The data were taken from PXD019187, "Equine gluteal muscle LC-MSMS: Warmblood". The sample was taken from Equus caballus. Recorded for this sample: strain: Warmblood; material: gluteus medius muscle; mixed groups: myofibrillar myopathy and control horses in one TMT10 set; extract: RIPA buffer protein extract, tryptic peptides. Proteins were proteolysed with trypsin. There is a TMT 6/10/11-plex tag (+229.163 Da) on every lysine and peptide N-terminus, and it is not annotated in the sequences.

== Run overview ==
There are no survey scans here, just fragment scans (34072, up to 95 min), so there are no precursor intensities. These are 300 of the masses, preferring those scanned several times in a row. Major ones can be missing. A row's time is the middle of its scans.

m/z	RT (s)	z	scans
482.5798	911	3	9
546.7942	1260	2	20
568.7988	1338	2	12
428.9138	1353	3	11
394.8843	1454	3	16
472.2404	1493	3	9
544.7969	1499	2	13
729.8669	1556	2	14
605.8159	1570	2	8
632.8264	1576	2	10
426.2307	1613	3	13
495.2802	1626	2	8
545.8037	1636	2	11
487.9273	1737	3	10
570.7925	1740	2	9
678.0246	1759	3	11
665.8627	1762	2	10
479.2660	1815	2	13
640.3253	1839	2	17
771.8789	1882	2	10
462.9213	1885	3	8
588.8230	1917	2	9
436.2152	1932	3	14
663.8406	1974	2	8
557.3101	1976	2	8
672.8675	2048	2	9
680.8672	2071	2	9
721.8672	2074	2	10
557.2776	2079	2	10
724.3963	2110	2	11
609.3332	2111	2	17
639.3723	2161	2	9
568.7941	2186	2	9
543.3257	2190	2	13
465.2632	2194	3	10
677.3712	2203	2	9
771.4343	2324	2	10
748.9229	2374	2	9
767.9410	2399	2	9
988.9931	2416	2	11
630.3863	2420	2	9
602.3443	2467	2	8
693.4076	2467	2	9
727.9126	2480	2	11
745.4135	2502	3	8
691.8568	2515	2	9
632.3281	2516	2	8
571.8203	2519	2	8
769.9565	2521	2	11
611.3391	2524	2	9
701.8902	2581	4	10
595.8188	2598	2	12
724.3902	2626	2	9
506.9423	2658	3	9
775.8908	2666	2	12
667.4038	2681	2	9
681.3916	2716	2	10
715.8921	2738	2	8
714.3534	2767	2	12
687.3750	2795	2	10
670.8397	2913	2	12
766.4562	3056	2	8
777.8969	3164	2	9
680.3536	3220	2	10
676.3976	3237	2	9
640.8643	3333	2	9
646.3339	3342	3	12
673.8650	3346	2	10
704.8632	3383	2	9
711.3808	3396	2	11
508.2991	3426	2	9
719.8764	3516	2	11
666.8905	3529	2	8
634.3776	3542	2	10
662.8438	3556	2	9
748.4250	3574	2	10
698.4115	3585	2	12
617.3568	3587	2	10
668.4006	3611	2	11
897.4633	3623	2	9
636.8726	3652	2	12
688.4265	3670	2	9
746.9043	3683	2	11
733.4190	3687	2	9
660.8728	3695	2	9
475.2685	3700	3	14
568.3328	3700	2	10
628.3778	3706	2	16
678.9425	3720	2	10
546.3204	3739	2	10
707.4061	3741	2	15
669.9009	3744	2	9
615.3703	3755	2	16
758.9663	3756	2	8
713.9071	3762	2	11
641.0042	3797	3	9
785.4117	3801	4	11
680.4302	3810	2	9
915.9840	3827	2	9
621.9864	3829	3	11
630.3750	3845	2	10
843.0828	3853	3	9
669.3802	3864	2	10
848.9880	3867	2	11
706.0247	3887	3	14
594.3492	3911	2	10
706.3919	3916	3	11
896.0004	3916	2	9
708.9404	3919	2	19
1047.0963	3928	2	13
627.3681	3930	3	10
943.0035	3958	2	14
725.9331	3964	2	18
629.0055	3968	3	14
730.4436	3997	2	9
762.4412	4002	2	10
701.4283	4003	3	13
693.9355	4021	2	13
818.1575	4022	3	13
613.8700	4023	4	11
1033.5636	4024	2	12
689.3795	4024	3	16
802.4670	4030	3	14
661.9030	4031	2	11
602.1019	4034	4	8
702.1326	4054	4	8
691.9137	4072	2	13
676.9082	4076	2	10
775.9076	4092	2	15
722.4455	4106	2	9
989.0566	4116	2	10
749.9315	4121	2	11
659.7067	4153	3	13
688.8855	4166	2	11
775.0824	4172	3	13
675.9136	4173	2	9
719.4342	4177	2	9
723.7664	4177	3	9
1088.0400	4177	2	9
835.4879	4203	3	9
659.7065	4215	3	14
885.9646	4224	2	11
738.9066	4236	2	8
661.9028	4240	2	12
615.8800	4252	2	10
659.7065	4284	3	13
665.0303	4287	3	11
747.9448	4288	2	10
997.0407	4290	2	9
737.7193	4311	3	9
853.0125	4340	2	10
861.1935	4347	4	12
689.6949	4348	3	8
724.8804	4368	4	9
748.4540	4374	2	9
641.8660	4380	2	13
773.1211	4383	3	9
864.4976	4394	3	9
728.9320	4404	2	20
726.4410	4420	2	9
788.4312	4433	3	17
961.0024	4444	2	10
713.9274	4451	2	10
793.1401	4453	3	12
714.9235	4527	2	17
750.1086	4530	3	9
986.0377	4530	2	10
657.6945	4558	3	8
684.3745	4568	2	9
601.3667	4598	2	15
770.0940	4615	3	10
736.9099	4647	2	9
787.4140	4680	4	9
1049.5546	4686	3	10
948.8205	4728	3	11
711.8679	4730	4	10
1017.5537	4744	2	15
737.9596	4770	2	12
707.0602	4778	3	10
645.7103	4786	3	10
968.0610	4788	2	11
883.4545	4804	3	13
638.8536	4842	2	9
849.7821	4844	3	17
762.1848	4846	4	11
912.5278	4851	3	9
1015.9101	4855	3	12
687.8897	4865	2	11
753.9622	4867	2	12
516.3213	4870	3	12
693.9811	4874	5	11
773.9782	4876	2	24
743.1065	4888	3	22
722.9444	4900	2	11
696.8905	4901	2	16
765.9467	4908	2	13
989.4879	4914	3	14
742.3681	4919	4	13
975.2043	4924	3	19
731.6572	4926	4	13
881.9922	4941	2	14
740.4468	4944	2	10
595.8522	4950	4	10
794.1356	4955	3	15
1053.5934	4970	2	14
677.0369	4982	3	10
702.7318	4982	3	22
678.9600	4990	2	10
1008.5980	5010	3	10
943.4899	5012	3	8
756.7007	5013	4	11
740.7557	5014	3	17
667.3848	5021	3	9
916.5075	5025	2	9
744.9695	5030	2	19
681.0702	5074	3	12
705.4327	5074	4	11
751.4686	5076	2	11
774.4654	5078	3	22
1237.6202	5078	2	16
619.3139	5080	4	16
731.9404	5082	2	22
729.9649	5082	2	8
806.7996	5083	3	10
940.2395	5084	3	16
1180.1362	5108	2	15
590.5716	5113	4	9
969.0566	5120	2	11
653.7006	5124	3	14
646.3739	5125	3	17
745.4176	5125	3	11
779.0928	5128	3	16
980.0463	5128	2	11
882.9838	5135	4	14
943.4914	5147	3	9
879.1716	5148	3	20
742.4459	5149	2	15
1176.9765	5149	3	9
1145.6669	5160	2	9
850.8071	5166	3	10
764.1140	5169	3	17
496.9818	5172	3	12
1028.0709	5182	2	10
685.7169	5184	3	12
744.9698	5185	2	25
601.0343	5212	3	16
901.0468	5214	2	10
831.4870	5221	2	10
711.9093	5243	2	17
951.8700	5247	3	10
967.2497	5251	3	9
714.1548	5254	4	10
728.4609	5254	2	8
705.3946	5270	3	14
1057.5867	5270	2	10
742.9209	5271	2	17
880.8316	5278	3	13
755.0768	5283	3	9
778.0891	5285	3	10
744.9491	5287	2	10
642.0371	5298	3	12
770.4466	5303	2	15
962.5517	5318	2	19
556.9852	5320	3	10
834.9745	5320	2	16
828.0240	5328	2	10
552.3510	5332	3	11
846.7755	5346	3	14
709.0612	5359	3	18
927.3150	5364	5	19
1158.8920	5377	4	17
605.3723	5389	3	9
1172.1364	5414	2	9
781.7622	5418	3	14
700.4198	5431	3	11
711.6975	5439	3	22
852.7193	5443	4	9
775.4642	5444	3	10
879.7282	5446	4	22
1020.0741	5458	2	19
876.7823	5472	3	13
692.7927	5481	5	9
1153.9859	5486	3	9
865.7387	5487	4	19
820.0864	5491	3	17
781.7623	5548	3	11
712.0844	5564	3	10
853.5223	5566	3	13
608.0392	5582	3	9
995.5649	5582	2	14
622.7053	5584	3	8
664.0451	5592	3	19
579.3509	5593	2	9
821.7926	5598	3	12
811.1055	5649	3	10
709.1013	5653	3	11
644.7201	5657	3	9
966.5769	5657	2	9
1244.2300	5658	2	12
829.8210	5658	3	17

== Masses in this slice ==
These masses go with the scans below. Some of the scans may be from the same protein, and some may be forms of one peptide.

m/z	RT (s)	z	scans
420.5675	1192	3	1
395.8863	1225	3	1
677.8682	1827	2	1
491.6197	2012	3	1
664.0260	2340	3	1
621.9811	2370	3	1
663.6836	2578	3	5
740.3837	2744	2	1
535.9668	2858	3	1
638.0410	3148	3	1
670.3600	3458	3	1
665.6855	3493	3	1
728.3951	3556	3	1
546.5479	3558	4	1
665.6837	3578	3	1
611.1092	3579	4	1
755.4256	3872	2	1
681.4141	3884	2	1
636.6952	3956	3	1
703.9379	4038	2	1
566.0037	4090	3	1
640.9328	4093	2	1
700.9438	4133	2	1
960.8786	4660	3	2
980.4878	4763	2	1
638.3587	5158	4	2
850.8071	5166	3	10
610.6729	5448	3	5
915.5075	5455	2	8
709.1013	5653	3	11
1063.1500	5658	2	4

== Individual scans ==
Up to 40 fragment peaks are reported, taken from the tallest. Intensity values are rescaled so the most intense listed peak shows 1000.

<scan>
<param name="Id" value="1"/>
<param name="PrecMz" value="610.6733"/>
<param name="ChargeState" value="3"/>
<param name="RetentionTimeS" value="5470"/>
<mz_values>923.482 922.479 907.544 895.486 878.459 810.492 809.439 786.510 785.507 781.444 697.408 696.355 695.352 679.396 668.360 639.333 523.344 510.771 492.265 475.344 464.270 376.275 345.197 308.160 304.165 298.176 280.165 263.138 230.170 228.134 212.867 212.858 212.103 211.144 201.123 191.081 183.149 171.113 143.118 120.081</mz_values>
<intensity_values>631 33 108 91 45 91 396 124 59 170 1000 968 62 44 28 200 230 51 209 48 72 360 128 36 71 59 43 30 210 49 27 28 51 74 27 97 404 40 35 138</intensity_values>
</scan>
Possible peptides:
* DFFGINPISSFK, high, 99%
Ions assigned: 376.275: y1 +K, 523.344: y2 +F, 697.408: y4 +SS, 810.492: y5 +I, 907.544: y6 +P, 345.197: b1 +D, 492.265: b2 +F, 639.333: b3 +F, 696.355: b4 +G, 809.439: b5 +I, 923.482: b6 +N, 679.396: y4-H2O, 464.270: a2, 668.360: a4, 781.444: a5, 895.486: a6, 143.118: GI-CO internal, 171.113: GI internal, 183.149: PI-CO internal, 201.123: IS internal, 211.144: PI internal, 212.103: NP internal, 228.134: IN internal, 280.165: PIS-H2O internal, 298.176: PIS internal, 120.081: imm. F, 230.170: cleaved tag

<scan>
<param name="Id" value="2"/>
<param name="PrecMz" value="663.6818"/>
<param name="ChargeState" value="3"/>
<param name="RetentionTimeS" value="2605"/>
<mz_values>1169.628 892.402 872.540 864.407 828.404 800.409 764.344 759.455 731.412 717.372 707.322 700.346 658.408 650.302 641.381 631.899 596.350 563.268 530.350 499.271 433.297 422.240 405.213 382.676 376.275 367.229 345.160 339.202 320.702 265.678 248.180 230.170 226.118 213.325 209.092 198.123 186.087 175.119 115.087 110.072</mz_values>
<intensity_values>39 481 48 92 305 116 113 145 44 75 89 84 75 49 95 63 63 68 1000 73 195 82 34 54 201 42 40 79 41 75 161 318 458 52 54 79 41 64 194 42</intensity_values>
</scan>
Possible peptides:
* M(ox)ADSGGQPQLTQPGK, high, 99%
Ions assigned: 376.275: y1 +K, 433.297: y2 +G, 530.350: y3 +P, 265.678: y3++, 658.408: y4 +Q, 759.455: y5 +T, 872.540: y6 +L, 563.268: b3 +M(ox)AD, 650.302: b4 +S, 707.322: b5 +G, 764.344: b6 +G, 892.402: b7 +Q, 641.381: y4-NH3, 499.271: b3-CH4SO, 700.346: b6-CH4SO, 828.404: b7-CH4SO, 864.407: a7, 186.087: GQ internal, 198.123: QP-CO internal, 226.118: QP internal, 339.202: PQL internal, 230.170: cleaved tag

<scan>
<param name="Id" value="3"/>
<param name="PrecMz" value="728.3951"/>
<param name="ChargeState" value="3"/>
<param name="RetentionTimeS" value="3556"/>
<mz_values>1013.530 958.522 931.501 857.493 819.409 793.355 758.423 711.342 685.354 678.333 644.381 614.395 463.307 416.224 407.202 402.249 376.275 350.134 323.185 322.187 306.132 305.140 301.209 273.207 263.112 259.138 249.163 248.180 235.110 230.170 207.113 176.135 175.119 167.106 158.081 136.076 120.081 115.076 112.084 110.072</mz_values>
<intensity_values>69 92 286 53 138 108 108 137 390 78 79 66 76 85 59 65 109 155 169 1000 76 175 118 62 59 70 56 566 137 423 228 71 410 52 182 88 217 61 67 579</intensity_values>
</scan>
Possible peptides:
* ATLENVTHLRPVGEDFR, high, 99%
Ions assigned: 175.119: y1 +R, 322.187: y2 +F, 819.409: y7, 301.209: b1 +A, 402.249: b2 +T, 644.381: b4 +LE, 758.423: b5 +N, 857.493: b6 +V, 931.501: b15++, 110.072: imm. H, 120.081: imm. F, 230.170: cleaved tag

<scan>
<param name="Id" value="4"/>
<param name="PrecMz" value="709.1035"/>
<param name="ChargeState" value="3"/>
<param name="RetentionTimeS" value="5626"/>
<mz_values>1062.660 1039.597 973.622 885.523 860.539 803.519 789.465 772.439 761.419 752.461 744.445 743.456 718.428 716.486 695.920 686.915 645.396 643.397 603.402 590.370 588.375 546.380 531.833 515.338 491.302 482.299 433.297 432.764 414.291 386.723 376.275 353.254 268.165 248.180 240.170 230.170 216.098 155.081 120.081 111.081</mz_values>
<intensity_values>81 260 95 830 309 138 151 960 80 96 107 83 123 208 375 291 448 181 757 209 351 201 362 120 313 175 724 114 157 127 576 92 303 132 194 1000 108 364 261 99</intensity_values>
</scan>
Possible peptides:
* AITQELPGLLGSLGLGK, high, 99%
Ions assigned: 376.275: y1 +K, 433.297: y2 +G, 546.380: y3 +L, 603.402: y4 +G, 716.486: y5 +L, 803.519: y6 +S, 860.539: y7 +G, 973.622: y8 +L, 414.291: b2 +AI, 515.338: b3 +T, 643.397: b4 +Q, 772.439: b5 +E, 885.523: b6 +L, 1039.597: b8 +PG, 744.445: a5, 155.081: PG internal, 268.165: LPG internal, 230.170: cleaved tag

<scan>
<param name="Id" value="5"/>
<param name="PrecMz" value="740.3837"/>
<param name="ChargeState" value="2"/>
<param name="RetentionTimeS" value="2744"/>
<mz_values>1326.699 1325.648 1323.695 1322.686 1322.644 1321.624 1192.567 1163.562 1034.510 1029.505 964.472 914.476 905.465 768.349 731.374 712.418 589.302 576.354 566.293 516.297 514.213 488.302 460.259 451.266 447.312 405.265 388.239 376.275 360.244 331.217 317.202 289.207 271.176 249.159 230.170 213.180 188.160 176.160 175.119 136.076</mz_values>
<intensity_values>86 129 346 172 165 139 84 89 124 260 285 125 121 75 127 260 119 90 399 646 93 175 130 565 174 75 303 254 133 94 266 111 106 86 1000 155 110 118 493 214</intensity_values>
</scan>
Possible peptides:
* SAQPVSDDYIR, high, 99%
Ions assigned: 175.119: y1 +R, 451.266: y3 +YI, 566.293: y4 +D, 768.349: y6 +SD, 964.472: y8 +PV, 1163.562: y10 +AQ, 317.202: b1 +S, 388.239: b2 +A, 516.297: b3 +Q, 712.418: b5 +PV, 914.476: b7 +SD, 1029.505: b8 +D, 1192.567: b9 +Y, 271.176: y2-NH3, 289.207: a1, 360.244: a2, 488.302: a3, 731.374: precursor-H2O++, 514.213: PVSDD internal, 136.076: imm. Y, 230.170: cleaved tag

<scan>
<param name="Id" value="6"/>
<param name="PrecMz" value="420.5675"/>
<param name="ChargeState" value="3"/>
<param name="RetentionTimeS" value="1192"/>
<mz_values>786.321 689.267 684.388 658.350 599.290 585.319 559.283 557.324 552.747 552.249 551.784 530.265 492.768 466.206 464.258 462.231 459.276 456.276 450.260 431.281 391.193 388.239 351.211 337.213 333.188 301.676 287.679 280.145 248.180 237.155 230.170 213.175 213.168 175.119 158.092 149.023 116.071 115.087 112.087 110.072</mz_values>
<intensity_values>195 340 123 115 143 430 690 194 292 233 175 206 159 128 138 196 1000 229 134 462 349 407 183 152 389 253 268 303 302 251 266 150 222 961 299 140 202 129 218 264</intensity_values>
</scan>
Possible peptides:
* SREVPEGTR, high, 99%
Ions assigned: 175.119: y1 +R, 333.188: y3 +GT, 462.231: y4 +E, 559.283: y5 +P, 280.145: y5++, 658.350: y6 +V, 237.155: b2++ +SR, 301.676: b3++ +E, 351.211: b4++ +V, 464.258: b6++ +PE, 492.768: b7++ +G, 158.092: y1-NH3, 456.276: b2-NH3, 585.319: b3-NH3, 684.388: b4-NH3, 112.087: imm. R-NH3, 230.170: cleaved tag

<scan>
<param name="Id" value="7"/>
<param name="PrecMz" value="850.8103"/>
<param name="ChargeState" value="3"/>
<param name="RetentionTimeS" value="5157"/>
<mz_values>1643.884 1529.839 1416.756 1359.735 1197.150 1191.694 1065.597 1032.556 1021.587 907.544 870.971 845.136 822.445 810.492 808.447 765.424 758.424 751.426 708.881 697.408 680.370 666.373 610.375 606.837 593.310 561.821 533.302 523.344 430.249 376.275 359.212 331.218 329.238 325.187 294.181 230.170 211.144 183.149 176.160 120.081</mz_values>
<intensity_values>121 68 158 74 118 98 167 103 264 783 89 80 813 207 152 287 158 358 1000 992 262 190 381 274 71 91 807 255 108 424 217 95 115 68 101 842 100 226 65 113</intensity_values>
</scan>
Against scan 1, this peptide measures about 720.41 Da heavier. Recurring here: that scan's y1, y2, y4, y5 and y6. Shifted by that mass: that scan's b1 to 1065.597 (b5 here), b3 to 1359.735 (b7 here), b4 to 1416.756 (b8 here), b5 to 1529.839 (b9 here), b6 to 1643.884 (b10 here).
Possible peptides:
* EAYKDFFGINPISSFK, high, 99%
Ions assigned: 376.275: y1 +K, 523.344: y2 +F, 610.375: y3 +S, 697.408: y4 +S, 810.492: y5 +I, 907.544: y6 +P, 1021.587: y7 +N, 1191.694: y9 +GI, 359.212: b1 +E, 430.249: b2 +A, 593.310: b3 +Y, 1065.597: b5 +KD, 533.302: b5++, 606.837: b6++ +F, 1359.735: b7 +F, 680.370: b7++, 1416.756: b8 +G, 708.881: b8++, 1529.839: b9 +I, 765.424: b9++, 1643.884: b10 +N, 822.445: b10++, 870.971: b11++ +P, 331.218: a1, 845.136: precursor-NH3+++, 183.149: PI-CO internal, 211.144: PI internal, 325.187: INP internal, 120.081: imm. F, 230.170: cleaved tag

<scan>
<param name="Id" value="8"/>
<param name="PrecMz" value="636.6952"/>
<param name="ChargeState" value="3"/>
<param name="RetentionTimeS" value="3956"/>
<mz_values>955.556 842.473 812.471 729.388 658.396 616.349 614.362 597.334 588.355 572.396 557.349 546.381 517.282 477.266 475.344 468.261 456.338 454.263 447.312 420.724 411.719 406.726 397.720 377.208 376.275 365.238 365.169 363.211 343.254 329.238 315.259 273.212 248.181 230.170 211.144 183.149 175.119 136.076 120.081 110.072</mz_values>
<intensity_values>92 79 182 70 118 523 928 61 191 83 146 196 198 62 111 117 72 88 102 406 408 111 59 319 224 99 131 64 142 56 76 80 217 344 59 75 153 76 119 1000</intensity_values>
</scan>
Possible peptides:
* ETGVHSLLIDPLTQR, high, 99%
Ions assigned: 175.119: y1 +R, 614.362: y5, 729.388: y6 +D, 842.473: y7 +I, 955.556: y8 +L, 517.282: b3 +ETG, 616.349: b4 +V, 377.208: b5++ +H, 420.724: b6++ +S, 477.266: b7++ +L, 597.334: y5-NH3, 411.719: b6-H2O++, 468.261: b7-H2O++, 588.355: a4, 183.149: PL-CO internal, 211.144: PL internal, 110.072: imm. H, 230.170: cleaved tag
Probably co-isolated: VLDTPGPPQNLAVK, 3+, precursor 636.38. Ions: 376.275: y1, 475.344: y2, 546.381: y3, 557.349: b3, 658.396: b4, 812.471: b6

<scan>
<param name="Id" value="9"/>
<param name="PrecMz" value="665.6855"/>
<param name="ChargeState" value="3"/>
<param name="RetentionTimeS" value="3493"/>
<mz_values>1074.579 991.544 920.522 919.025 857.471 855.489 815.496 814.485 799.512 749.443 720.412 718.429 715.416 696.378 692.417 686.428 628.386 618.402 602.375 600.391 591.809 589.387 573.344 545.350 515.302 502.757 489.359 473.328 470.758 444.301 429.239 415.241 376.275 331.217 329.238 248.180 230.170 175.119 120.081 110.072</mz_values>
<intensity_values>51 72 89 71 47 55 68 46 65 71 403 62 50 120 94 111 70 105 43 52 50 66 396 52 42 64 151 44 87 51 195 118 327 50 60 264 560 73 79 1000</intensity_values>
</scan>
Possible peptides:
* TIEFHM(ox)AGNMELK, high, 99%
Ions assigned: 376.275: y1 +K, 489.359: y2 +L, 618.402: y3 +E, 749.443: y4 +M, 991.544: y7 +AGN, 331.217: b1 +T, 444.301: b2 +I, 573.344: b3 +E, 720.412: b4 +F, 857.471: b5 +H, 429.239: b5++, 502.757: b6++ +M(ox), 600.391: y3-H2O, 1074.579: y8-CH4SO, 545.350: a3, 692.417: a4, 110.072: imm. H, 120.081: imm. F, 230.170: cleaved tag
Probably co-isolated: LTEIINTQHENVK, 3+, precursor 666.38. Ions: 589.387: y3, 686.428: b4, 718.429: y4, 799.512: b5, 855.489: y5

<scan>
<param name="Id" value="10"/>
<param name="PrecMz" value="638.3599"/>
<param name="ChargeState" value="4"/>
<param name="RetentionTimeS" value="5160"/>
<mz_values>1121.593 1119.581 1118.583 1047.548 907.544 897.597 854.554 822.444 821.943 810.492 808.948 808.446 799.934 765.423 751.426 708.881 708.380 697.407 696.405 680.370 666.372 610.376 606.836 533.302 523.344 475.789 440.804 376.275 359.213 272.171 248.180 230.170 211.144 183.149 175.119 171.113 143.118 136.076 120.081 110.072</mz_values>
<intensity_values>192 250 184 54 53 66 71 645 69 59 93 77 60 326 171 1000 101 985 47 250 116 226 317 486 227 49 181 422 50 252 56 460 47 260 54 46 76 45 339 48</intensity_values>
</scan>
The same neutral mass as scan 7, in a different charge state and at about the same time. Recurring here: that scan's b9++, b10++, y1, y2, y3, y4, y5 and y6.
Possible peptides:
* EAYKDFFGINPISSFK, high, 99%
Ions assigned: 376.275: y1 +K, 523.344: y2 +F, 610.376: y3 +S, 697.407: y4 +S, 810.492: y5 +I, 907.544: y6 +P, 359.213: b1 +E, 475.789: b4++ +AYK, 533.302: b5++ +D, 606.836: b6++ +F, 680.370: b7++ +F, 708.881: b8++ +G, 765.423: b9++ +I, 822.444: b10++ +N, 143.118: GI-CO internal, 171.113: GI internal, 183.149: PI-CO internal, 211.144: PI internal, 120.081: imm. F, 136.076: imm. Y, 230.170: cleaved tag

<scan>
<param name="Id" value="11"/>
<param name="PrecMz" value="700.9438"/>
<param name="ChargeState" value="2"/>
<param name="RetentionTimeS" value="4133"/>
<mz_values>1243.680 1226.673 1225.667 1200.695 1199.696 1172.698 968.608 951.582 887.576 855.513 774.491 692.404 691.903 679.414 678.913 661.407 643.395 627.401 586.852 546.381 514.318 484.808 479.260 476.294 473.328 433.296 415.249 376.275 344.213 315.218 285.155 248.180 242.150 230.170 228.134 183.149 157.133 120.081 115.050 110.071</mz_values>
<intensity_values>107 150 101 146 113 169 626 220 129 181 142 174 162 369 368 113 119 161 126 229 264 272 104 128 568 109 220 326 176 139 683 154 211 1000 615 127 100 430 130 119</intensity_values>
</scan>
Possible peptides:
* NAVILDLGK, high, 99%
Ions assigned: 376.275: y1 +K, 433.296: y2 +G, 546.381: y3 +L, 661.407: y4 +D, 774.491: y5 +L, 887.576: y6 +I, 344.213: b1 +N, 415.249: b2 +A, 514.318: b3 +V, 627.401: b4 +I, 855.513: b6 +LD, 643.395: y4-H2O, 230.170: cleaved tag

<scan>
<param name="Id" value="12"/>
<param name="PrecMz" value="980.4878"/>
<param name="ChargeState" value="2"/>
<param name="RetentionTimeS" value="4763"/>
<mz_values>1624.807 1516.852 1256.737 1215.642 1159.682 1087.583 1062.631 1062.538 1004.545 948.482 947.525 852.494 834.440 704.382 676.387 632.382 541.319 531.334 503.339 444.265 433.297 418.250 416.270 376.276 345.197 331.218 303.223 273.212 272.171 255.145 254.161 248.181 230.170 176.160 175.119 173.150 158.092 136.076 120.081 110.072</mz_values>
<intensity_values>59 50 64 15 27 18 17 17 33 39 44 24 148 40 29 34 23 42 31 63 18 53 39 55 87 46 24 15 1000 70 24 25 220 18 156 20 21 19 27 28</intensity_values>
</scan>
Possible peptides:
* TSITSDIGM(ox)QFFDPR, high, 99%
Ions assigned: 175.119: y1 +R, 272.171: y2 +P, 331.218: b1 +T, 418.250: b2 +S, 531.334: b3 +I, 632.382: b4 +T, 834.440: b6 +SD, 947.525: b7 +I, 1004.545: b8 +G, 158.092: y1-NH3, 254.161: y2-H2O, 255.145: y2-NH3, 1062.538: y9-CH4SO, 1087.583: b9-CH4SO, 1215.642: b10-CH4SO, 1624.807: b13-CH4SO, 303.223: a1, 503.339: a3, 948.482: precursor-CH4SO++, 120.081: imm. F, 230.170: cleaved tag

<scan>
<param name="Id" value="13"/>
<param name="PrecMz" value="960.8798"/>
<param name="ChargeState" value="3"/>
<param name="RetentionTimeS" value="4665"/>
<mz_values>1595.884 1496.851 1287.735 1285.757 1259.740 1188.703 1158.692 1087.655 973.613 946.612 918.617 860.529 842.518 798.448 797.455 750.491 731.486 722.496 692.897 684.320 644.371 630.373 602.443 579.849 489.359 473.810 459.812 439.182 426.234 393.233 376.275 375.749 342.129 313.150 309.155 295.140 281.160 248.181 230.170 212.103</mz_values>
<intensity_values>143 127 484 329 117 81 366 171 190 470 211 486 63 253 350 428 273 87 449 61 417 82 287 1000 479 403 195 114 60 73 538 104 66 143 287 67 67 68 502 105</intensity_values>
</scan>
Possible peptides:
* YKPVPDEPPNPTNIEEILK, high, 99%
Ions assigned: 376.275: y1 +K, 489.359: y2 +L, 602.443: y3 +I, 731.486: y4 +E, 860.529: y5 +E, 973.613: y6 +I, 1087.655: y7 +N, 1188.703: y8 +T, 1285.757: y9 +P, 1496.851: y11 +PN, 797.455: y12++ +P, 393.233: b1 +Y, 750.491: b2 +K, 375.749: b2++, 946.612: b4 +PV, 473.810: b4++, 1158.692: b6 +PD, 579.849: b6++, 1287.735: b7 +E, 644.371: b7++, 692.897: b8++ +P, 1595.884: b10 +PN, 798.448: b10++, 842.518: y5-H2O, 722.496: a2, 918.617: a4, 1259.740: a7, 212.103: PN internal, 295.140: NPT-H2O internal, 309.155: PPN internal, 313.150: NPT internal, 342.129: PDE internal, 426.234: PTNI internal, 439.182: PDEP internal, 684.320: PTNIEE internal, 230.170: cleaved tag

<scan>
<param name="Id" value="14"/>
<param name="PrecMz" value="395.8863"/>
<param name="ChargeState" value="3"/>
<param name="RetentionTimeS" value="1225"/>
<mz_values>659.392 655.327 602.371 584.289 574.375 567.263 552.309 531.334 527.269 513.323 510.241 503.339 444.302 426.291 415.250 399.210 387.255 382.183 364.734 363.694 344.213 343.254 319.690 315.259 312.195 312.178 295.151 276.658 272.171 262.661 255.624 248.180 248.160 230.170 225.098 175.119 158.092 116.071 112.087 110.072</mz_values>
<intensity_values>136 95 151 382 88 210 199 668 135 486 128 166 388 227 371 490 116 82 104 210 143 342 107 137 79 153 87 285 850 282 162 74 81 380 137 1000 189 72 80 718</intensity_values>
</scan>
Possible peptides:
* LTSAGQSHR, high, 99%
Ions assigned: 175.119: y1 +R, 312.178: y2 +H, 399.210: y3 +S, 527.269: y4 +Q, 584.289: y5 +G, 655.327: y6 +A, 343.254: b1 +L, 444.302: b2 +T, 531.334: b3 +S, 602.371: b4 +A, 659.392: b5 +G, 158.092: y1-NH3, 295.151: y2-NH3, 382.183: y3-NH3, 510.241: y4-NH3, 255.624: y4-NH3++, 567.263: y5-NH3, 426.291: b2-H2O, 513.323: b3-H2O, 315.259: a1, 503.339: a3, 574.375: a4, 225.098: SH internal, 110.072: imm. H, 112.087: imm. R-NH3, 230.170: cleaved tag

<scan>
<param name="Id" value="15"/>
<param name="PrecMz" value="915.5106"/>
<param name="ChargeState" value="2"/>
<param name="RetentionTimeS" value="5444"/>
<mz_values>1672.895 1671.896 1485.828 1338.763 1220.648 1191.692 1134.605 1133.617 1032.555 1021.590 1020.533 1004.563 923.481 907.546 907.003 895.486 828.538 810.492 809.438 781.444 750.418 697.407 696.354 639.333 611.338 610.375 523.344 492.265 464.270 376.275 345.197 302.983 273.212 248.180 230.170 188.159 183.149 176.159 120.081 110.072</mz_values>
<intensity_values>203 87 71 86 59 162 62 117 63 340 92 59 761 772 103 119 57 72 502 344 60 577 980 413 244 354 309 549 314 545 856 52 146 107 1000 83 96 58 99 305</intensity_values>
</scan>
Same neutral mass as scan 1, in a different charge state and at about the same time. Shared peaks include scan 1's b4, b5, b6, y1, y2, y4, y5 and y6.
Possible peptides:
* DFFGINPISSFK, high, 99%
Ions assigned: 376.275: y1 +K, 523.344: y2 +F, 610.375: y3 +S, 697.407: y4 +S, 810.492: y5 +I, 907.546: y6 +P, 1021.590: y7 +N, 1191.692: y9 +GI, 1338.763: y10 +F, 1485.828: y11 +F, 345.197: b1 +D, 492.265: b2 +F, 639.333: b3 +F, 696.354: b4 +G, 809.438: b5 +I, 923.481: b6 +N, 1020.533: b7 +P, 1133.617: b8 +I, 1220.648: b9 +S, 1004.563: y7-NH3, 464.270: a2, 611.338: a3, 781.444: a5, 895.486: a6, 907.003: precursor-NH3++, 120.081: imm. F, 230.170: cleaved tag

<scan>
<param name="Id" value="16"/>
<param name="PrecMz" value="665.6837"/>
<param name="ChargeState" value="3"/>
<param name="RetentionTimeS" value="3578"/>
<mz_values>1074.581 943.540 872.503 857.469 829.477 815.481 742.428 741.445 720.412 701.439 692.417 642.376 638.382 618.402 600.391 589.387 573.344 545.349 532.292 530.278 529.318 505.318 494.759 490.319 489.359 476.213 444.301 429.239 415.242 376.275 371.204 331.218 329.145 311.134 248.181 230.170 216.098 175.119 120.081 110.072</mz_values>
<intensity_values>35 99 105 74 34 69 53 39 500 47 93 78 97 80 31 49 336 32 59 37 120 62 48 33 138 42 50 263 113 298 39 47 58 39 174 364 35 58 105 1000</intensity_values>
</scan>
Same precursor as scan 9. A modification may sit on another residue here, which would move the fragments between the two sites. The peaks in common include that scan's b2, b3, b4, b5, b5++, y1, y2 and y3.
Possible peptides:
* TIEFHMAGNM(ox)ELK, high, 98%
Ions assigned: 376.275: y1 +K, 489.359: y2 +L, 618.402: y3 +E, 331.218: b1 +T, 444.301: b2 +I, 573.344: b3 +E, 720.412: b4 +F, 857.469: b5 +H, 429.239: b5++, 494.759: b6++ +M, 530.278: b7++ +A, 600.391: y3-H2O, 701.439: y4-CH4SO, 872.503: y6-CH4SO, 943.540: y7-CH4SO, 1074.581: y8-CH4SO, 545.349: a3, 692.417: a4, 829.477: a5, 110.072: imm. H, 120.081: imm. F, 230.170: cleaved tag
Probably co-isolated: SNTPILVDGKDVM(ox)PEVNK, 4+, precursor 665.63. Ions: 490.319: y2, 532.292: b3, 589.387: y3, 742.428: b5, 815.481: y5

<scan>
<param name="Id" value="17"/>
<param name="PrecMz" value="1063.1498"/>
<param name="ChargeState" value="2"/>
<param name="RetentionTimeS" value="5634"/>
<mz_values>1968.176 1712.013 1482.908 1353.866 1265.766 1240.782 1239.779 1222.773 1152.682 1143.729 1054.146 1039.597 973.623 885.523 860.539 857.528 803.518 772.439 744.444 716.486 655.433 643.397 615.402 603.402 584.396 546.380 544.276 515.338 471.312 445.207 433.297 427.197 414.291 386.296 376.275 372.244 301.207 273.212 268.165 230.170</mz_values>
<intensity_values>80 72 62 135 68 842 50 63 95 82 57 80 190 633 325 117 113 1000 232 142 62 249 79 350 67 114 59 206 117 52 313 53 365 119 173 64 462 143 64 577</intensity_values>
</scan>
The same neutral mass as scan 4, in a different charge state and at about the same time. Recurring here: that scan's y1, y2, y3, y4, y5, y6, y7 and y8.
Possible peptides:
* AITQELPGLLGSLGLGK, high, 99%
Ions assigned: 376.275: y1 +K, 433.297: y2 +G, 546.380: y3 +L, 603.402: y4 +G, 716.486: y5 +L, 803.518: y6 +S, 860.539: y7 +G, 973.623: y8 +L, 1143.729: y10 +GL, 1240.782: y11 +P, 1353.866: y12 +L, 1482.908: y13 +E, 1712.013: y15 +TQ, 301.207: b1 +A, 414.291: b2 +I, 515.338: b3 +T, 643.397: b4 +Q, 772.439: b5 +E, 885.523: b6 +L, 1039.597: b8 +PG, 1152.682: b9 +L, 1265.766: b10 +L, 1222.773: y11-H2O, 273.212: a1, 386.296: a2, 615.402: a4, 744.444: a5, 857.528: a6, 1054.146: precursor-H2O++, 268.165: LPG internal, 230.170: cleaved tag

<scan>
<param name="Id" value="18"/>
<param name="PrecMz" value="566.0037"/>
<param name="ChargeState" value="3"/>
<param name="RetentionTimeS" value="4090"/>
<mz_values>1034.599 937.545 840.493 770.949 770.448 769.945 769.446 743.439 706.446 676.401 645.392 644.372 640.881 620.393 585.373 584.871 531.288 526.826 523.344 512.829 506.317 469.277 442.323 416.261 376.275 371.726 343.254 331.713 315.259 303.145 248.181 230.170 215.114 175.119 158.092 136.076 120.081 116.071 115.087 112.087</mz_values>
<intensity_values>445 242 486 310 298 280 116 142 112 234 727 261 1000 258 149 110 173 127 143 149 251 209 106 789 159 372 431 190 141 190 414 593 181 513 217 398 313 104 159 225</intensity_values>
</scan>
Possible peptides:
* LYRPPPVLDALGR, high, 99%
Ions assigned: 175.119: y1 +R, 416.261: y4 +ALG, 531.288: y5 +D, 644.372: y6 +L, 743.439: y7 +V, 840.493: y8 +P, 937.545: y9 +P, 469.277: y9++, 1034.599: y10 +P, 343.254: b1 +L, 506.317: b2 +Y, 331.713: b3++ +R, 526.826: b7++, 640.881: b9++ +LD, 676.401: b10++ +A, 158.092: y1-NH3, 215.114: y2-NH3, 645.392: b3-NH3, 371.726: b4-NH3++, 315.259: a1, 112.087: imm. R-NH3, 136.076: imm. Y, 230.170: cleaved tag

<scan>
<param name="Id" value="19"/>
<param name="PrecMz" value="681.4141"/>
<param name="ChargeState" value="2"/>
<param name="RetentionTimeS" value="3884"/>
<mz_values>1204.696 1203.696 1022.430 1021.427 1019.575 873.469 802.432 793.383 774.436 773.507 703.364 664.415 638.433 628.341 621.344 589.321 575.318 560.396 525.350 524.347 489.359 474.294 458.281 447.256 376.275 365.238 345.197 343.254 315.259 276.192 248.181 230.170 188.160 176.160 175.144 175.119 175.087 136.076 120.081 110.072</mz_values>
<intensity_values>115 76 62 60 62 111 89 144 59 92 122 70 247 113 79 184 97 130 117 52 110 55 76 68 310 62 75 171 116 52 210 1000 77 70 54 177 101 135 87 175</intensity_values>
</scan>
Possible peptides:
* LMDNVALK, high, 99%
Ions assigned: 376.275: y1 +K, 489.359: y2 +L, 560.396: y3 +A, 773.507: y5 +NV, 1019.575: y7 +MD, 343.254: b1 +L, 474.294: b2 +M, 589.321: b3 +D, 703.364: b4 +N, 802.432: b5 +V, 873.469: b6 +A, 315.259: a1, 774.436: a5, 230.170: cleaved tag

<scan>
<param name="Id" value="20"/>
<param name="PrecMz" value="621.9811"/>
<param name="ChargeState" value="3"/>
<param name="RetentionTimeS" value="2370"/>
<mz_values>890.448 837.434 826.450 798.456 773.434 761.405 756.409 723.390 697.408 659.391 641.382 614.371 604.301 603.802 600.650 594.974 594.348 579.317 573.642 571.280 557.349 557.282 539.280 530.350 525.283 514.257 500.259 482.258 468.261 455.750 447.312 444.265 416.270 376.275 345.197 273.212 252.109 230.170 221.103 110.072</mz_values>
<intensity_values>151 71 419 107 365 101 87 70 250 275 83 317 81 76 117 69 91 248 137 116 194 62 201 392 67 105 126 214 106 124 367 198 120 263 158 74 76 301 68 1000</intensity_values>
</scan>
Possible peptides:
* DVLGM(ox)EHNEM(ox)AK, high, 99%
Ions assigned: 376.275: y1 +K, 447.312: y2 +A, 594.348: y3 +M(ox), 723.390: y4 +E, 837.434: y5 +N, 345.197: b1 +D, 444.265: b2 +V, 557.349: b3 +L, 614.371: b4 +G, 761.405: b5 +M(ox), 890.448: b6 +E, 514.257: b7++ +H, 571.280: b8++ +N, 530.350: y3-CH4SO, 659.391: y4-CH4SO, 773.434: y5-CH4SO, 697.408: b5-CH4SO, 826.450: b6-CH4SO, 416.270: a2, 600.650: precursor-CH4SO+++, 252.109: HN internal, 110.072: imm. H, 230.170: cleaved tag

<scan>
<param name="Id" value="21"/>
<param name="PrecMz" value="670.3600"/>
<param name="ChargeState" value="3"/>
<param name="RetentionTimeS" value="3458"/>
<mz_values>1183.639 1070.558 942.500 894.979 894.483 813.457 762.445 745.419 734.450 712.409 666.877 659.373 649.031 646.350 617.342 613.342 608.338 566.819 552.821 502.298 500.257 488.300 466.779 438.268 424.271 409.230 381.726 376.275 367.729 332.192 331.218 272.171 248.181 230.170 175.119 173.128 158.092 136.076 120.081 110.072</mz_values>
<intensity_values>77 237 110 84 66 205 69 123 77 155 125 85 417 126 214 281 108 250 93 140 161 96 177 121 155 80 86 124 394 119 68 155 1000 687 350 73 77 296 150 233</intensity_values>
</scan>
Possible peptides:
* RYNVLGAETVLNQM(ox)R, high, 99%
Ions assigned: 175.119: y1 +R, 332.192: b3++ +RYN, 762.445: b4 +V, 381.726: b4++, 438.268: b5++ +L, 466.779: b6++ +G, 502.298: b7++ +A, 566.819: b8++ +E, 617.342: b9++ +T, 666.877: b10++ +V, 158.092: y1-NH3, 500.257: y4-CH4SO, 613.342: y5-CH4SO, 712.409: y6-CH4SO, 813.457: y7-CH4SO, 942.500: y8-CH4SO, 1070.558: y10-CH4SO, 1183.639: y11-CH4SO, 646.350: b3-NH3, 745.419: b4-NH3, 608.338: b9-H2O++, 734.450: a4, 649.031: precursor-CH4SO+++, 136.076: imm. Y, 230.170: cleaved tag

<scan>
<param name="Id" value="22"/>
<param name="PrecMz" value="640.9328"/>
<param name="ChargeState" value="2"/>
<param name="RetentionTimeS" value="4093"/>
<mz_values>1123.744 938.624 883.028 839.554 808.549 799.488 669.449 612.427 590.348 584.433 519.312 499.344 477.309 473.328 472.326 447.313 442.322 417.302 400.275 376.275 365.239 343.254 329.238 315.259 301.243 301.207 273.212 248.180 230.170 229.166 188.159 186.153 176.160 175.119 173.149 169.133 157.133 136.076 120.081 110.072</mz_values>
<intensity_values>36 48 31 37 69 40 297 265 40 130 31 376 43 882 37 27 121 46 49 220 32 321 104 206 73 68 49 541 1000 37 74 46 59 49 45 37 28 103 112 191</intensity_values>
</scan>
Possible peptides:
* IVGIPVPK, high, 99%
Ions assigned: 376.275: y1 +K, 473.328: y2 +P, 669.449: y4 +PV, 839.554: y6 +GI, 938.624: y7 +V, 343.254: b1 +I, 442.322: b2 +V, 499.344: b3 +G, 612.427: b4 +I, 808.549: b6 +PV, 315.259: a1, 584.433: a4, 230.170: cleaved tag

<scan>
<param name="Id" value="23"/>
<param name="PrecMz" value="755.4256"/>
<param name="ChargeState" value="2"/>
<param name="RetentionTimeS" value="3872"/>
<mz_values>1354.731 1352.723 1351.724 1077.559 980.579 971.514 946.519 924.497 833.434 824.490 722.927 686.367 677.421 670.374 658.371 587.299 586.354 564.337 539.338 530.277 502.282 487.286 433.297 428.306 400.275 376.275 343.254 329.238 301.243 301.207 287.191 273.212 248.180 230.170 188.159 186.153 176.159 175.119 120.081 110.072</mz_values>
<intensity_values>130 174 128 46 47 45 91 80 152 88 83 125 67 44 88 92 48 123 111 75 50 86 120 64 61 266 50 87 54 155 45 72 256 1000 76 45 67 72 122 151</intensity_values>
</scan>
Possible peptides:
* GNEGVFIMGK, high, 99%
Ions assigned: 376.275: y1 +K, 433.297: y2 +G, 564.337: y3 +M, 677.421: y4 +I, 824.490: y5 +F, 980.579: y7 +GV, 287.191: b1 +G, 530.277: b3 +NE, 587.299: b4 +G, 686.367: b5 +V, 833.434: b6 +F, 946.519: b7 +I, 1077.559: b8 +M, 502.282: a3, 658.371: a5, 120.081: imm. F, 230.170: cleaved tag

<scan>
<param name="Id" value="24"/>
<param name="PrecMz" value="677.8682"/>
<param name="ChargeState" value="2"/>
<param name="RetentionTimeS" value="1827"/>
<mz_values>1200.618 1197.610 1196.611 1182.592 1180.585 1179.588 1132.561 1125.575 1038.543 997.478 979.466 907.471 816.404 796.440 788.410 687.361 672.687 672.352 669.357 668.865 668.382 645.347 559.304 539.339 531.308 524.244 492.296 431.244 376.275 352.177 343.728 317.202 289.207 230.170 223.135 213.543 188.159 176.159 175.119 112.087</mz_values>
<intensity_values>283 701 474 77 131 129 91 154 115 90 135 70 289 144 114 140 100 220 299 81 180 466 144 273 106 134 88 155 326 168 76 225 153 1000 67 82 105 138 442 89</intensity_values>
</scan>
Possible peptides:
* SNQQEYK, high, 99%
Ions assigned: 376.275: y1 +K, 539.339: y2 +Y, 668.382: y3 +E, 796.440: y4 +Q, 1038.543: y6 +NQ, 317.202: b1 +S, 431.244: b2 +N, 559.304: b3 +Q, 687.361: b4 +Q, 816.404: b5 +E, 979.466: b6 +Y, 907.471: y5-NH3, 289.207: a1, 531.308: a3, 788.410: a5, 668.865: precursor-H2O++, 669.357: precursor-NH3++, 230.170: cleaved tag

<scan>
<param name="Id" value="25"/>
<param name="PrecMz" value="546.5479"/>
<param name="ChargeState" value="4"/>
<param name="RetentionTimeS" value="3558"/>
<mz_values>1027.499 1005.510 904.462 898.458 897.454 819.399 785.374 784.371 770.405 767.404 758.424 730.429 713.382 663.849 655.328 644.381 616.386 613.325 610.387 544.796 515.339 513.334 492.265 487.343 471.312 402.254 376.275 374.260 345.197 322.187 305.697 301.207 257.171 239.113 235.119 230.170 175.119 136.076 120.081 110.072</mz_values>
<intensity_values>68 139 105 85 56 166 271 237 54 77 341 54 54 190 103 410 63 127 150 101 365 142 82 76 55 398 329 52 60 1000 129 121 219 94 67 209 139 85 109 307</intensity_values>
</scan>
The same neutral mass as scan 3, at another charge and at about the same time. Shared peaks include scan 3's b1, b2, b4, b5, y1, y2 and y7.
Possible peptides:
* ATLENVTHLRPVGEDFR, high, 99%
Ions assigned: 175.119: y1 +R, 322.187: y2 +F, 819.399: y7, 544.796: y9++ +LR, 613.325: y10++ +H, 663.849: y11++ +T, 713.382: y12++ +V, 770.405: y13++ +N, 301.207: b1 +A, 402.254: b2 +T, 515.339: b3 +L, 644.381: b4 +E, 758.424: b5 +N, 374.260: a2, 487.343: a3, 616.386: a4, 730.429: a5, 239.113: TH internal, 110.072: imm. H, 120.081: imm. F, 230.170: cleaved tag
Probably co-isolated: DFYELEPHK, 3+, precursor 545.96. Ions: 376.275: y1, 492.265: b2, 513.334: y2, 610.387: y3, 655.328: b3, 784.371: b4, 897.454: b5

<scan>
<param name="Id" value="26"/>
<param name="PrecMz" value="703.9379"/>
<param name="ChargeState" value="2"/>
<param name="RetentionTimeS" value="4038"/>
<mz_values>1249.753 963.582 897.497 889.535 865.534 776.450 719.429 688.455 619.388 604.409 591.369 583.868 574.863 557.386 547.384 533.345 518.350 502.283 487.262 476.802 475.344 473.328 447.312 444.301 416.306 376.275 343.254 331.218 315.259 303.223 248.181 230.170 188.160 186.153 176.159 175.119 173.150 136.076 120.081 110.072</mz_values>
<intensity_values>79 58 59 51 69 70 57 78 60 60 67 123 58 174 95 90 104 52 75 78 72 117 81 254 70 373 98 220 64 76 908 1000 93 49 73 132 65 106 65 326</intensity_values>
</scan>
Possible peptides:
* TIFQGIAAK, high, 99%
Ions assigned: 376.275: y1 +K, 447.312: y2 +A, 518.350: y3 +A, 688.455: y5 +GI, 963.582: y7 +FQ, 331.218: b1 +T, 444.301: b2 +I, 591.369: b3 +F, 719.429: b4 +Q, 776.450: b5 +G, 889.535: b6 +I, 303.223: a1, 416.306: a2, 120.081: imm. F, 230.170: cleaved tag

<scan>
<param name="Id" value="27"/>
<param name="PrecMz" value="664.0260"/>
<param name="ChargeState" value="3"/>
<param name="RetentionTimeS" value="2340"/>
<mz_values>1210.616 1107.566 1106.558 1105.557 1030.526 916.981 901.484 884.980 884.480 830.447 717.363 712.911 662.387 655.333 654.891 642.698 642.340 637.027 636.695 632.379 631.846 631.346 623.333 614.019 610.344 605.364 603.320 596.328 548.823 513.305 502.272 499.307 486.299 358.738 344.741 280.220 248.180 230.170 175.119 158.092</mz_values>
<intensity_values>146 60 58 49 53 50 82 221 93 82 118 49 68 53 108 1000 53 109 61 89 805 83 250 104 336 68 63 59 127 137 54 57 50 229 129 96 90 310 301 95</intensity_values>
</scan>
Possible peptides:
* KEPM(ox)EALNTAQGAR, high, 99%
Ions assigned: 175.119: y1 +R, 502.272: y5, 603.320: y6 +T, 717.363: y7 +N, 830.447: y8 +L, 901.484: y9 +A, 1030.526: y10 +E, 358.738: b2++ +KE, 158.092: y1-NH3, 1210.616: y12-CH4SO, 642.698: precursor-CH4SO+++, 230.170: cleaved tag

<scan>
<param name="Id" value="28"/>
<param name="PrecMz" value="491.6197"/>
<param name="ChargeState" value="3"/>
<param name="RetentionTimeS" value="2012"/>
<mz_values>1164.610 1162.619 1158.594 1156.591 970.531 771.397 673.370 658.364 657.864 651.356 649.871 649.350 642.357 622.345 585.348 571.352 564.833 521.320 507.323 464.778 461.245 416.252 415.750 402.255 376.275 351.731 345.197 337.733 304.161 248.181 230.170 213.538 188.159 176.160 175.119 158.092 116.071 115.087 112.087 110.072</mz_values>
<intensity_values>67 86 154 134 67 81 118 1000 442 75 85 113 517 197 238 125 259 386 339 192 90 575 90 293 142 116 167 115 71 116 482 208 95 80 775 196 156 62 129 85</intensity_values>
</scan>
Possible peptides:
* DKEPLQER, high, 99%
Ions assigned: 175.119: y1 +R, 304.161: y2 +E, 642.357: y5 +PLQ, 771.397: y6 +E, 564.833: y7++ +K, 345.197: b1 +D, 351.731: b2++ +K, 416.252: b3++ +E, 464.778: b4++ +P, 521.320: b5++ +L, 585.348: b6++ +Q, 649.871: b7++ +E, 158.092: y1-NH3, 112.087: imm. R-NH3, 230.170: cleaved tag

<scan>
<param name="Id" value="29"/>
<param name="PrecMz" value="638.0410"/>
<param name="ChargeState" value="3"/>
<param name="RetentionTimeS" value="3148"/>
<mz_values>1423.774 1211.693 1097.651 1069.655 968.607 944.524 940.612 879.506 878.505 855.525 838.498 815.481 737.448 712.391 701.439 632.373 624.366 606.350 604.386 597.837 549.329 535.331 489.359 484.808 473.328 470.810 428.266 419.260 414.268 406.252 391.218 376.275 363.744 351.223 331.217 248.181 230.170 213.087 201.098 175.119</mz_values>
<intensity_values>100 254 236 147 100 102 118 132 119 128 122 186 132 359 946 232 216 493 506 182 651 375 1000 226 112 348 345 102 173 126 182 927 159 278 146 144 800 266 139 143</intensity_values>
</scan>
Possible peptides:
* SRPAITLENPDIK, high, 99%
Ions assigned: 376.275: y1 +K, 489.359: y2 +I, 604.386: y3 +D, 701.439: y4 +P, 351.223: y4++, 815.481: y5 +N, 944.524: y6 +E, 855.525: b6, 428.266: b6++, 968.607: b7 +L, 484.808: b7++, 1097.651: b8 +E, 549.329: b8++, 1211.693: b9 +N, 606.350: b9++, 1423.774: b11 +PD, 712.391: b11++, 624.366: b4-NH3, 737.448: b5-NH3, 838.498: b6-NH3, 419.260: b6-H2O++, 597.837: b9-NH3++, 940.612: a7, 1069.655: a8, 632.373: precursor-NH3+++, 213.087: PD internal, 230.170: cleaved tag

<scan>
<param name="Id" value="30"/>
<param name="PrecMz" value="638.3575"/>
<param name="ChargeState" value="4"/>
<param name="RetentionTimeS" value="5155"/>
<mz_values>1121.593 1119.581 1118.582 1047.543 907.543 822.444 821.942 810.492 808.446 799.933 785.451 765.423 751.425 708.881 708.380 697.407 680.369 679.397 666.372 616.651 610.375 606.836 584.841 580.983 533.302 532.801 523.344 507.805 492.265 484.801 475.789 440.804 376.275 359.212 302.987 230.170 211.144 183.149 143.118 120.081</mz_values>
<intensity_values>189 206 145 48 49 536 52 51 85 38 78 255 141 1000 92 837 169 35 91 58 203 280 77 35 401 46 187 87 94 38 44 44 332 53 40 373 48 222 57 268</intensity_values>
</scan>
Same neutral mass as scan 7, in a different charge state and at about the same time. Recurring here: that scan's b9++, b10++, y1, y2, y3, y4, y5 and y6.
Possible peptides:
* EAYKDFFGINPISSFK, high, 99%
Ions assigned: 376.275: y1 +K, 523.344: y2 +F, 610.375: y3 +S, 697.407: y4 +S, 810.492: y5 +I, 907.543: y6 +P, 359.212: b1 +E, 475.789: b4++ +AYK, 533.302: b5++ +D, 606.836: b6++ +F, 680.369: b7++ +F, 708.881: b8++ +G, 765.423: b9++ +I, 822.444: b10++ +N, 679.397: y4-H2O, 183.149: PI-CO internal, 211.144: PI internal, 120.081: imm. F, 230.170: cleaved tag

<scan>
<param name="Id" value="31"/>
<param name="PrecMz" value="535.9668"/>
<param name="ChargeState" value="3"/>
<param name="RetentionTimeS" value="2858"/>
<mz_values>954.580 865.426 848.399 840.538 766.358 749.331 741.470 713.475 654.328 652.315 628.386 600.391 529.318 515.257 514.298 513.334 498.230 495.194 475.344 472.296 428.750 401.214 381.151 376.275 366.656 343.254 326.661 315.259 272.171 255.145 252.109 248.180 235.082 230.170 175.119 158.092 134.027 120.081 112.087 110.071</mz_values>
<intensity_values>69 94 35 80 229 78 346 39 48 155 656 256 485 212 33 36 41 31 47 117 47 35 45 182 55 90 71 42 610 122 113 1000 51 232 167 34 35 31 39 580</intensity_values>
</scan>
Possible peptides:
* LEGVLVNHNEPR, high, 99%
Ions assigned: 175.119: y1 +R, 272.171: y2 +P, 401.214: y3 +E, 515.257: y4 +N, 652.315: y5 +H, 326.661: y5++, 766.358: y6 +N, 865.426: y7 +V, 343.254: b1 +L, 472.296: b2 +E, 529.318: b3 +G, 628.386: b4 +V, 741.470: b5 +L, 840.538: b6 +V, 954.580: b7 +N, 158.092: y1-NH3, 255.145: y2-NH3, 498.230: y4-NH3, 749.331: y6-NH3, 848.399: y7-NH3, 315.259: a1, 600.391: a4, 713.475: a5, 252.109: NH internal, 381.151: HNE internal, 495.194: NHNE internal, 110.071: imm. H, 112.087: imm. R-NH3, 230.170: cleaved tag

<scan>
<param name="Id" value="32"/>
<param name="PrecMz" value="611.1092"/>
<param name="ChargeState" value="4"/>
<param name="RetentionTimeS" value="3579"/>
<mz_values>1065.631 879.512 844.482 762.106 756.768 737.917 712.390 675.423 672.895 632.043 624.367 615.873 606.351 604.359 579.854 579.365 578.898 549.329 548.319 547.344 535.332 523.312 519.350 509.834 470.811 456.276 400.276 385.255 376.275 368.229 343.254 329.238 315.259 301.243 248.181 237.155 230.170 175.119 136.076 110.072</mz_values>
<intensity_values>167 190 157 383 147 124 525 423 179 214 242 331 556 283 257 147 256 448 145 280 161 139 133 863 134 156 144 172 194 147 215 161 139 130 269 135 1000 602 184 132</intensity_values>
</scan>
Against scan 29, this peptide measures about 529.31 Da heavier. Shared peaks include scan 29's b8++, b9++ and b11++. Shifted by that mass, divided by the ion's charge: that scan's y4++ to 615.873 (y8++ here).
Possible peptides:
* SRPAITLENPDIKYPLR, high, 99%
Ions assigned: 175.119: y1 +R, 385.255: y3 +PL, 548.319: y4 +Y, 509.834: y6++ +IK, 615.873: y8++ +PD, 672.895: y9++ +N, 844.482: y12++ +TLE, 237.155: b2++ +SR, 549.329: b8++, 606.351: b9++ +N, 712.390: b11++ +PD, 632.043: b13+++ +IK, 368.229: y3-NH3, 456.276: b2-NH3, 624.367: b4-NH3, 136.076: imm. Y, 230.170: cleaved tag

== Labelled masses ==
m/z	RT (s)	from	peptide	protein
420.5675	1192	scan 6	SREVPEGTR	MYPN
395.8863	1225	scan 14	LTSAGQSHR	MYPN
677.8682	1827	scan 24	SNQQEYK	MYPN
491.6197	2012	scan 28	DKEPLQER	MYPN
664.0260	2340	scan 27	KEPM(ox)EALNTAQGAR	TMEM65
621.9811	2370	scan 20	DVLGM(ox)EHNEM(ox)AK	PGD
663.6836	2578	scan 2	M(ox)ADSGGQPQLTQPGK	NDRG2
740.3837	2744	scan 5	SAQPVSDDYIR	MYPN
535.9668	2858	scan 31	LEGVLVNHNEPR	MYPN
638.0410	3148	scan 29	SRPAITLENPDIK	CYB5R3
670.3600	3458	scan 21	RYNVLGAETVLNQM(ox)R	HNRNPUL2
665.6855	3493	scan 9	TIEFHM(ox)AGNMELK	SGCB
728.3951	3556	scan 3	ATLENVTHLRPVGEDFR	CZIB
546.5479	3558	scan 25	ATLENVTHLRPVGEDFR	CZIB
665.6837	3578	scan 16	TIEFHMAGNM(ox)ELK	SGCB
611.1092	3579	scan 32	SRPAITLENPDIKYPLR	CYB5R3
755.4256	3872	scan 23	GNEGVFIMGK	SGCB
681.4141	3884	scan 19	LMDNVALK	CZIB
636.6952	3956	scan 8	ETGVHSLLIDPLTQR	MYPN
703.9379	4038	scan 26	TIFQGIAAK	PGD
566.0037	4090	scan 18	LYRPPPVLDALGR	GCN1
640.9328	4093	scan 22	IVGIPVPK	MYPN
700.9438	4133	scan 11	NAVILDLGK	MYPN
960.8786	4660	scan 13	YKPVPDEPPNPTNIEEILK	TMOD4
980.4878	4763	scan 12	TSITSDIGM(ox)QFFDPR	SGCB
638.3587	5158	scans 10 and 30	EAYKDFFGINPISSFK	SRL
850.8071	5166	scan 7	EAYKDFFGINPISSFK	SRL
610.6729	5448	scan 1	DFFGINPISSFK	SRL
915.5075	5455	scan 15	DFFGINPISSFK	SRL
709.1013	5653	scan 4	AITQELPGLLGSLGLGK	SRL
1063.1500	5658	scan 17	AITQELPGLLGSLGLGK	SRL

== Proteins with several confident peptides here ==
- Scans 1, 4, 7, 10, 15, 17 and 30: 3 peptides of Sarcalumenin (SRL, F6WRB4). These scans cover residues 758-773 and 793-809 of its 832 residues.
- Scans 3, 19 and 25: 2 peptides of CXXC motif containing zinc binding protein (CZIB, A0A9L0RKL4). These scans cover residues 10-26 and 48-55 of its 160 residues.
- Scans 5, 6, 8, 11, 14, 22, 24, 28 and 31: 9 peptides of Myopalladin (MYPN, F7CVQ7). These scans cover residues 276-284, 577-588, 865-875, 879-887, 896-902, 966-973, 1043-1051, 1060-1067 and 1123-1137 of its 1318 residues.
- Scans 9, 12, 16 and 23: 3 peptides of Beta-sarcoglycan (SGCB, A0A9L0RBS9). These scans cover residues 163-177 and 231-253 of its 321 residues.
- Scans 20 and 26: 2 peptides of 6-phosphogluconate dehydrogenase, decarboxylating (PGD, A0A9L0TPP8). These scans cover residues 212-220 and 264-275 of its 540 residues.
- Scans 29 and 32: 2 peptides of NADH-cytochrome b5 reductase (CYB5R3, A0A9L0SKQ3). These scans cover residues 38-54 of its 309 residues.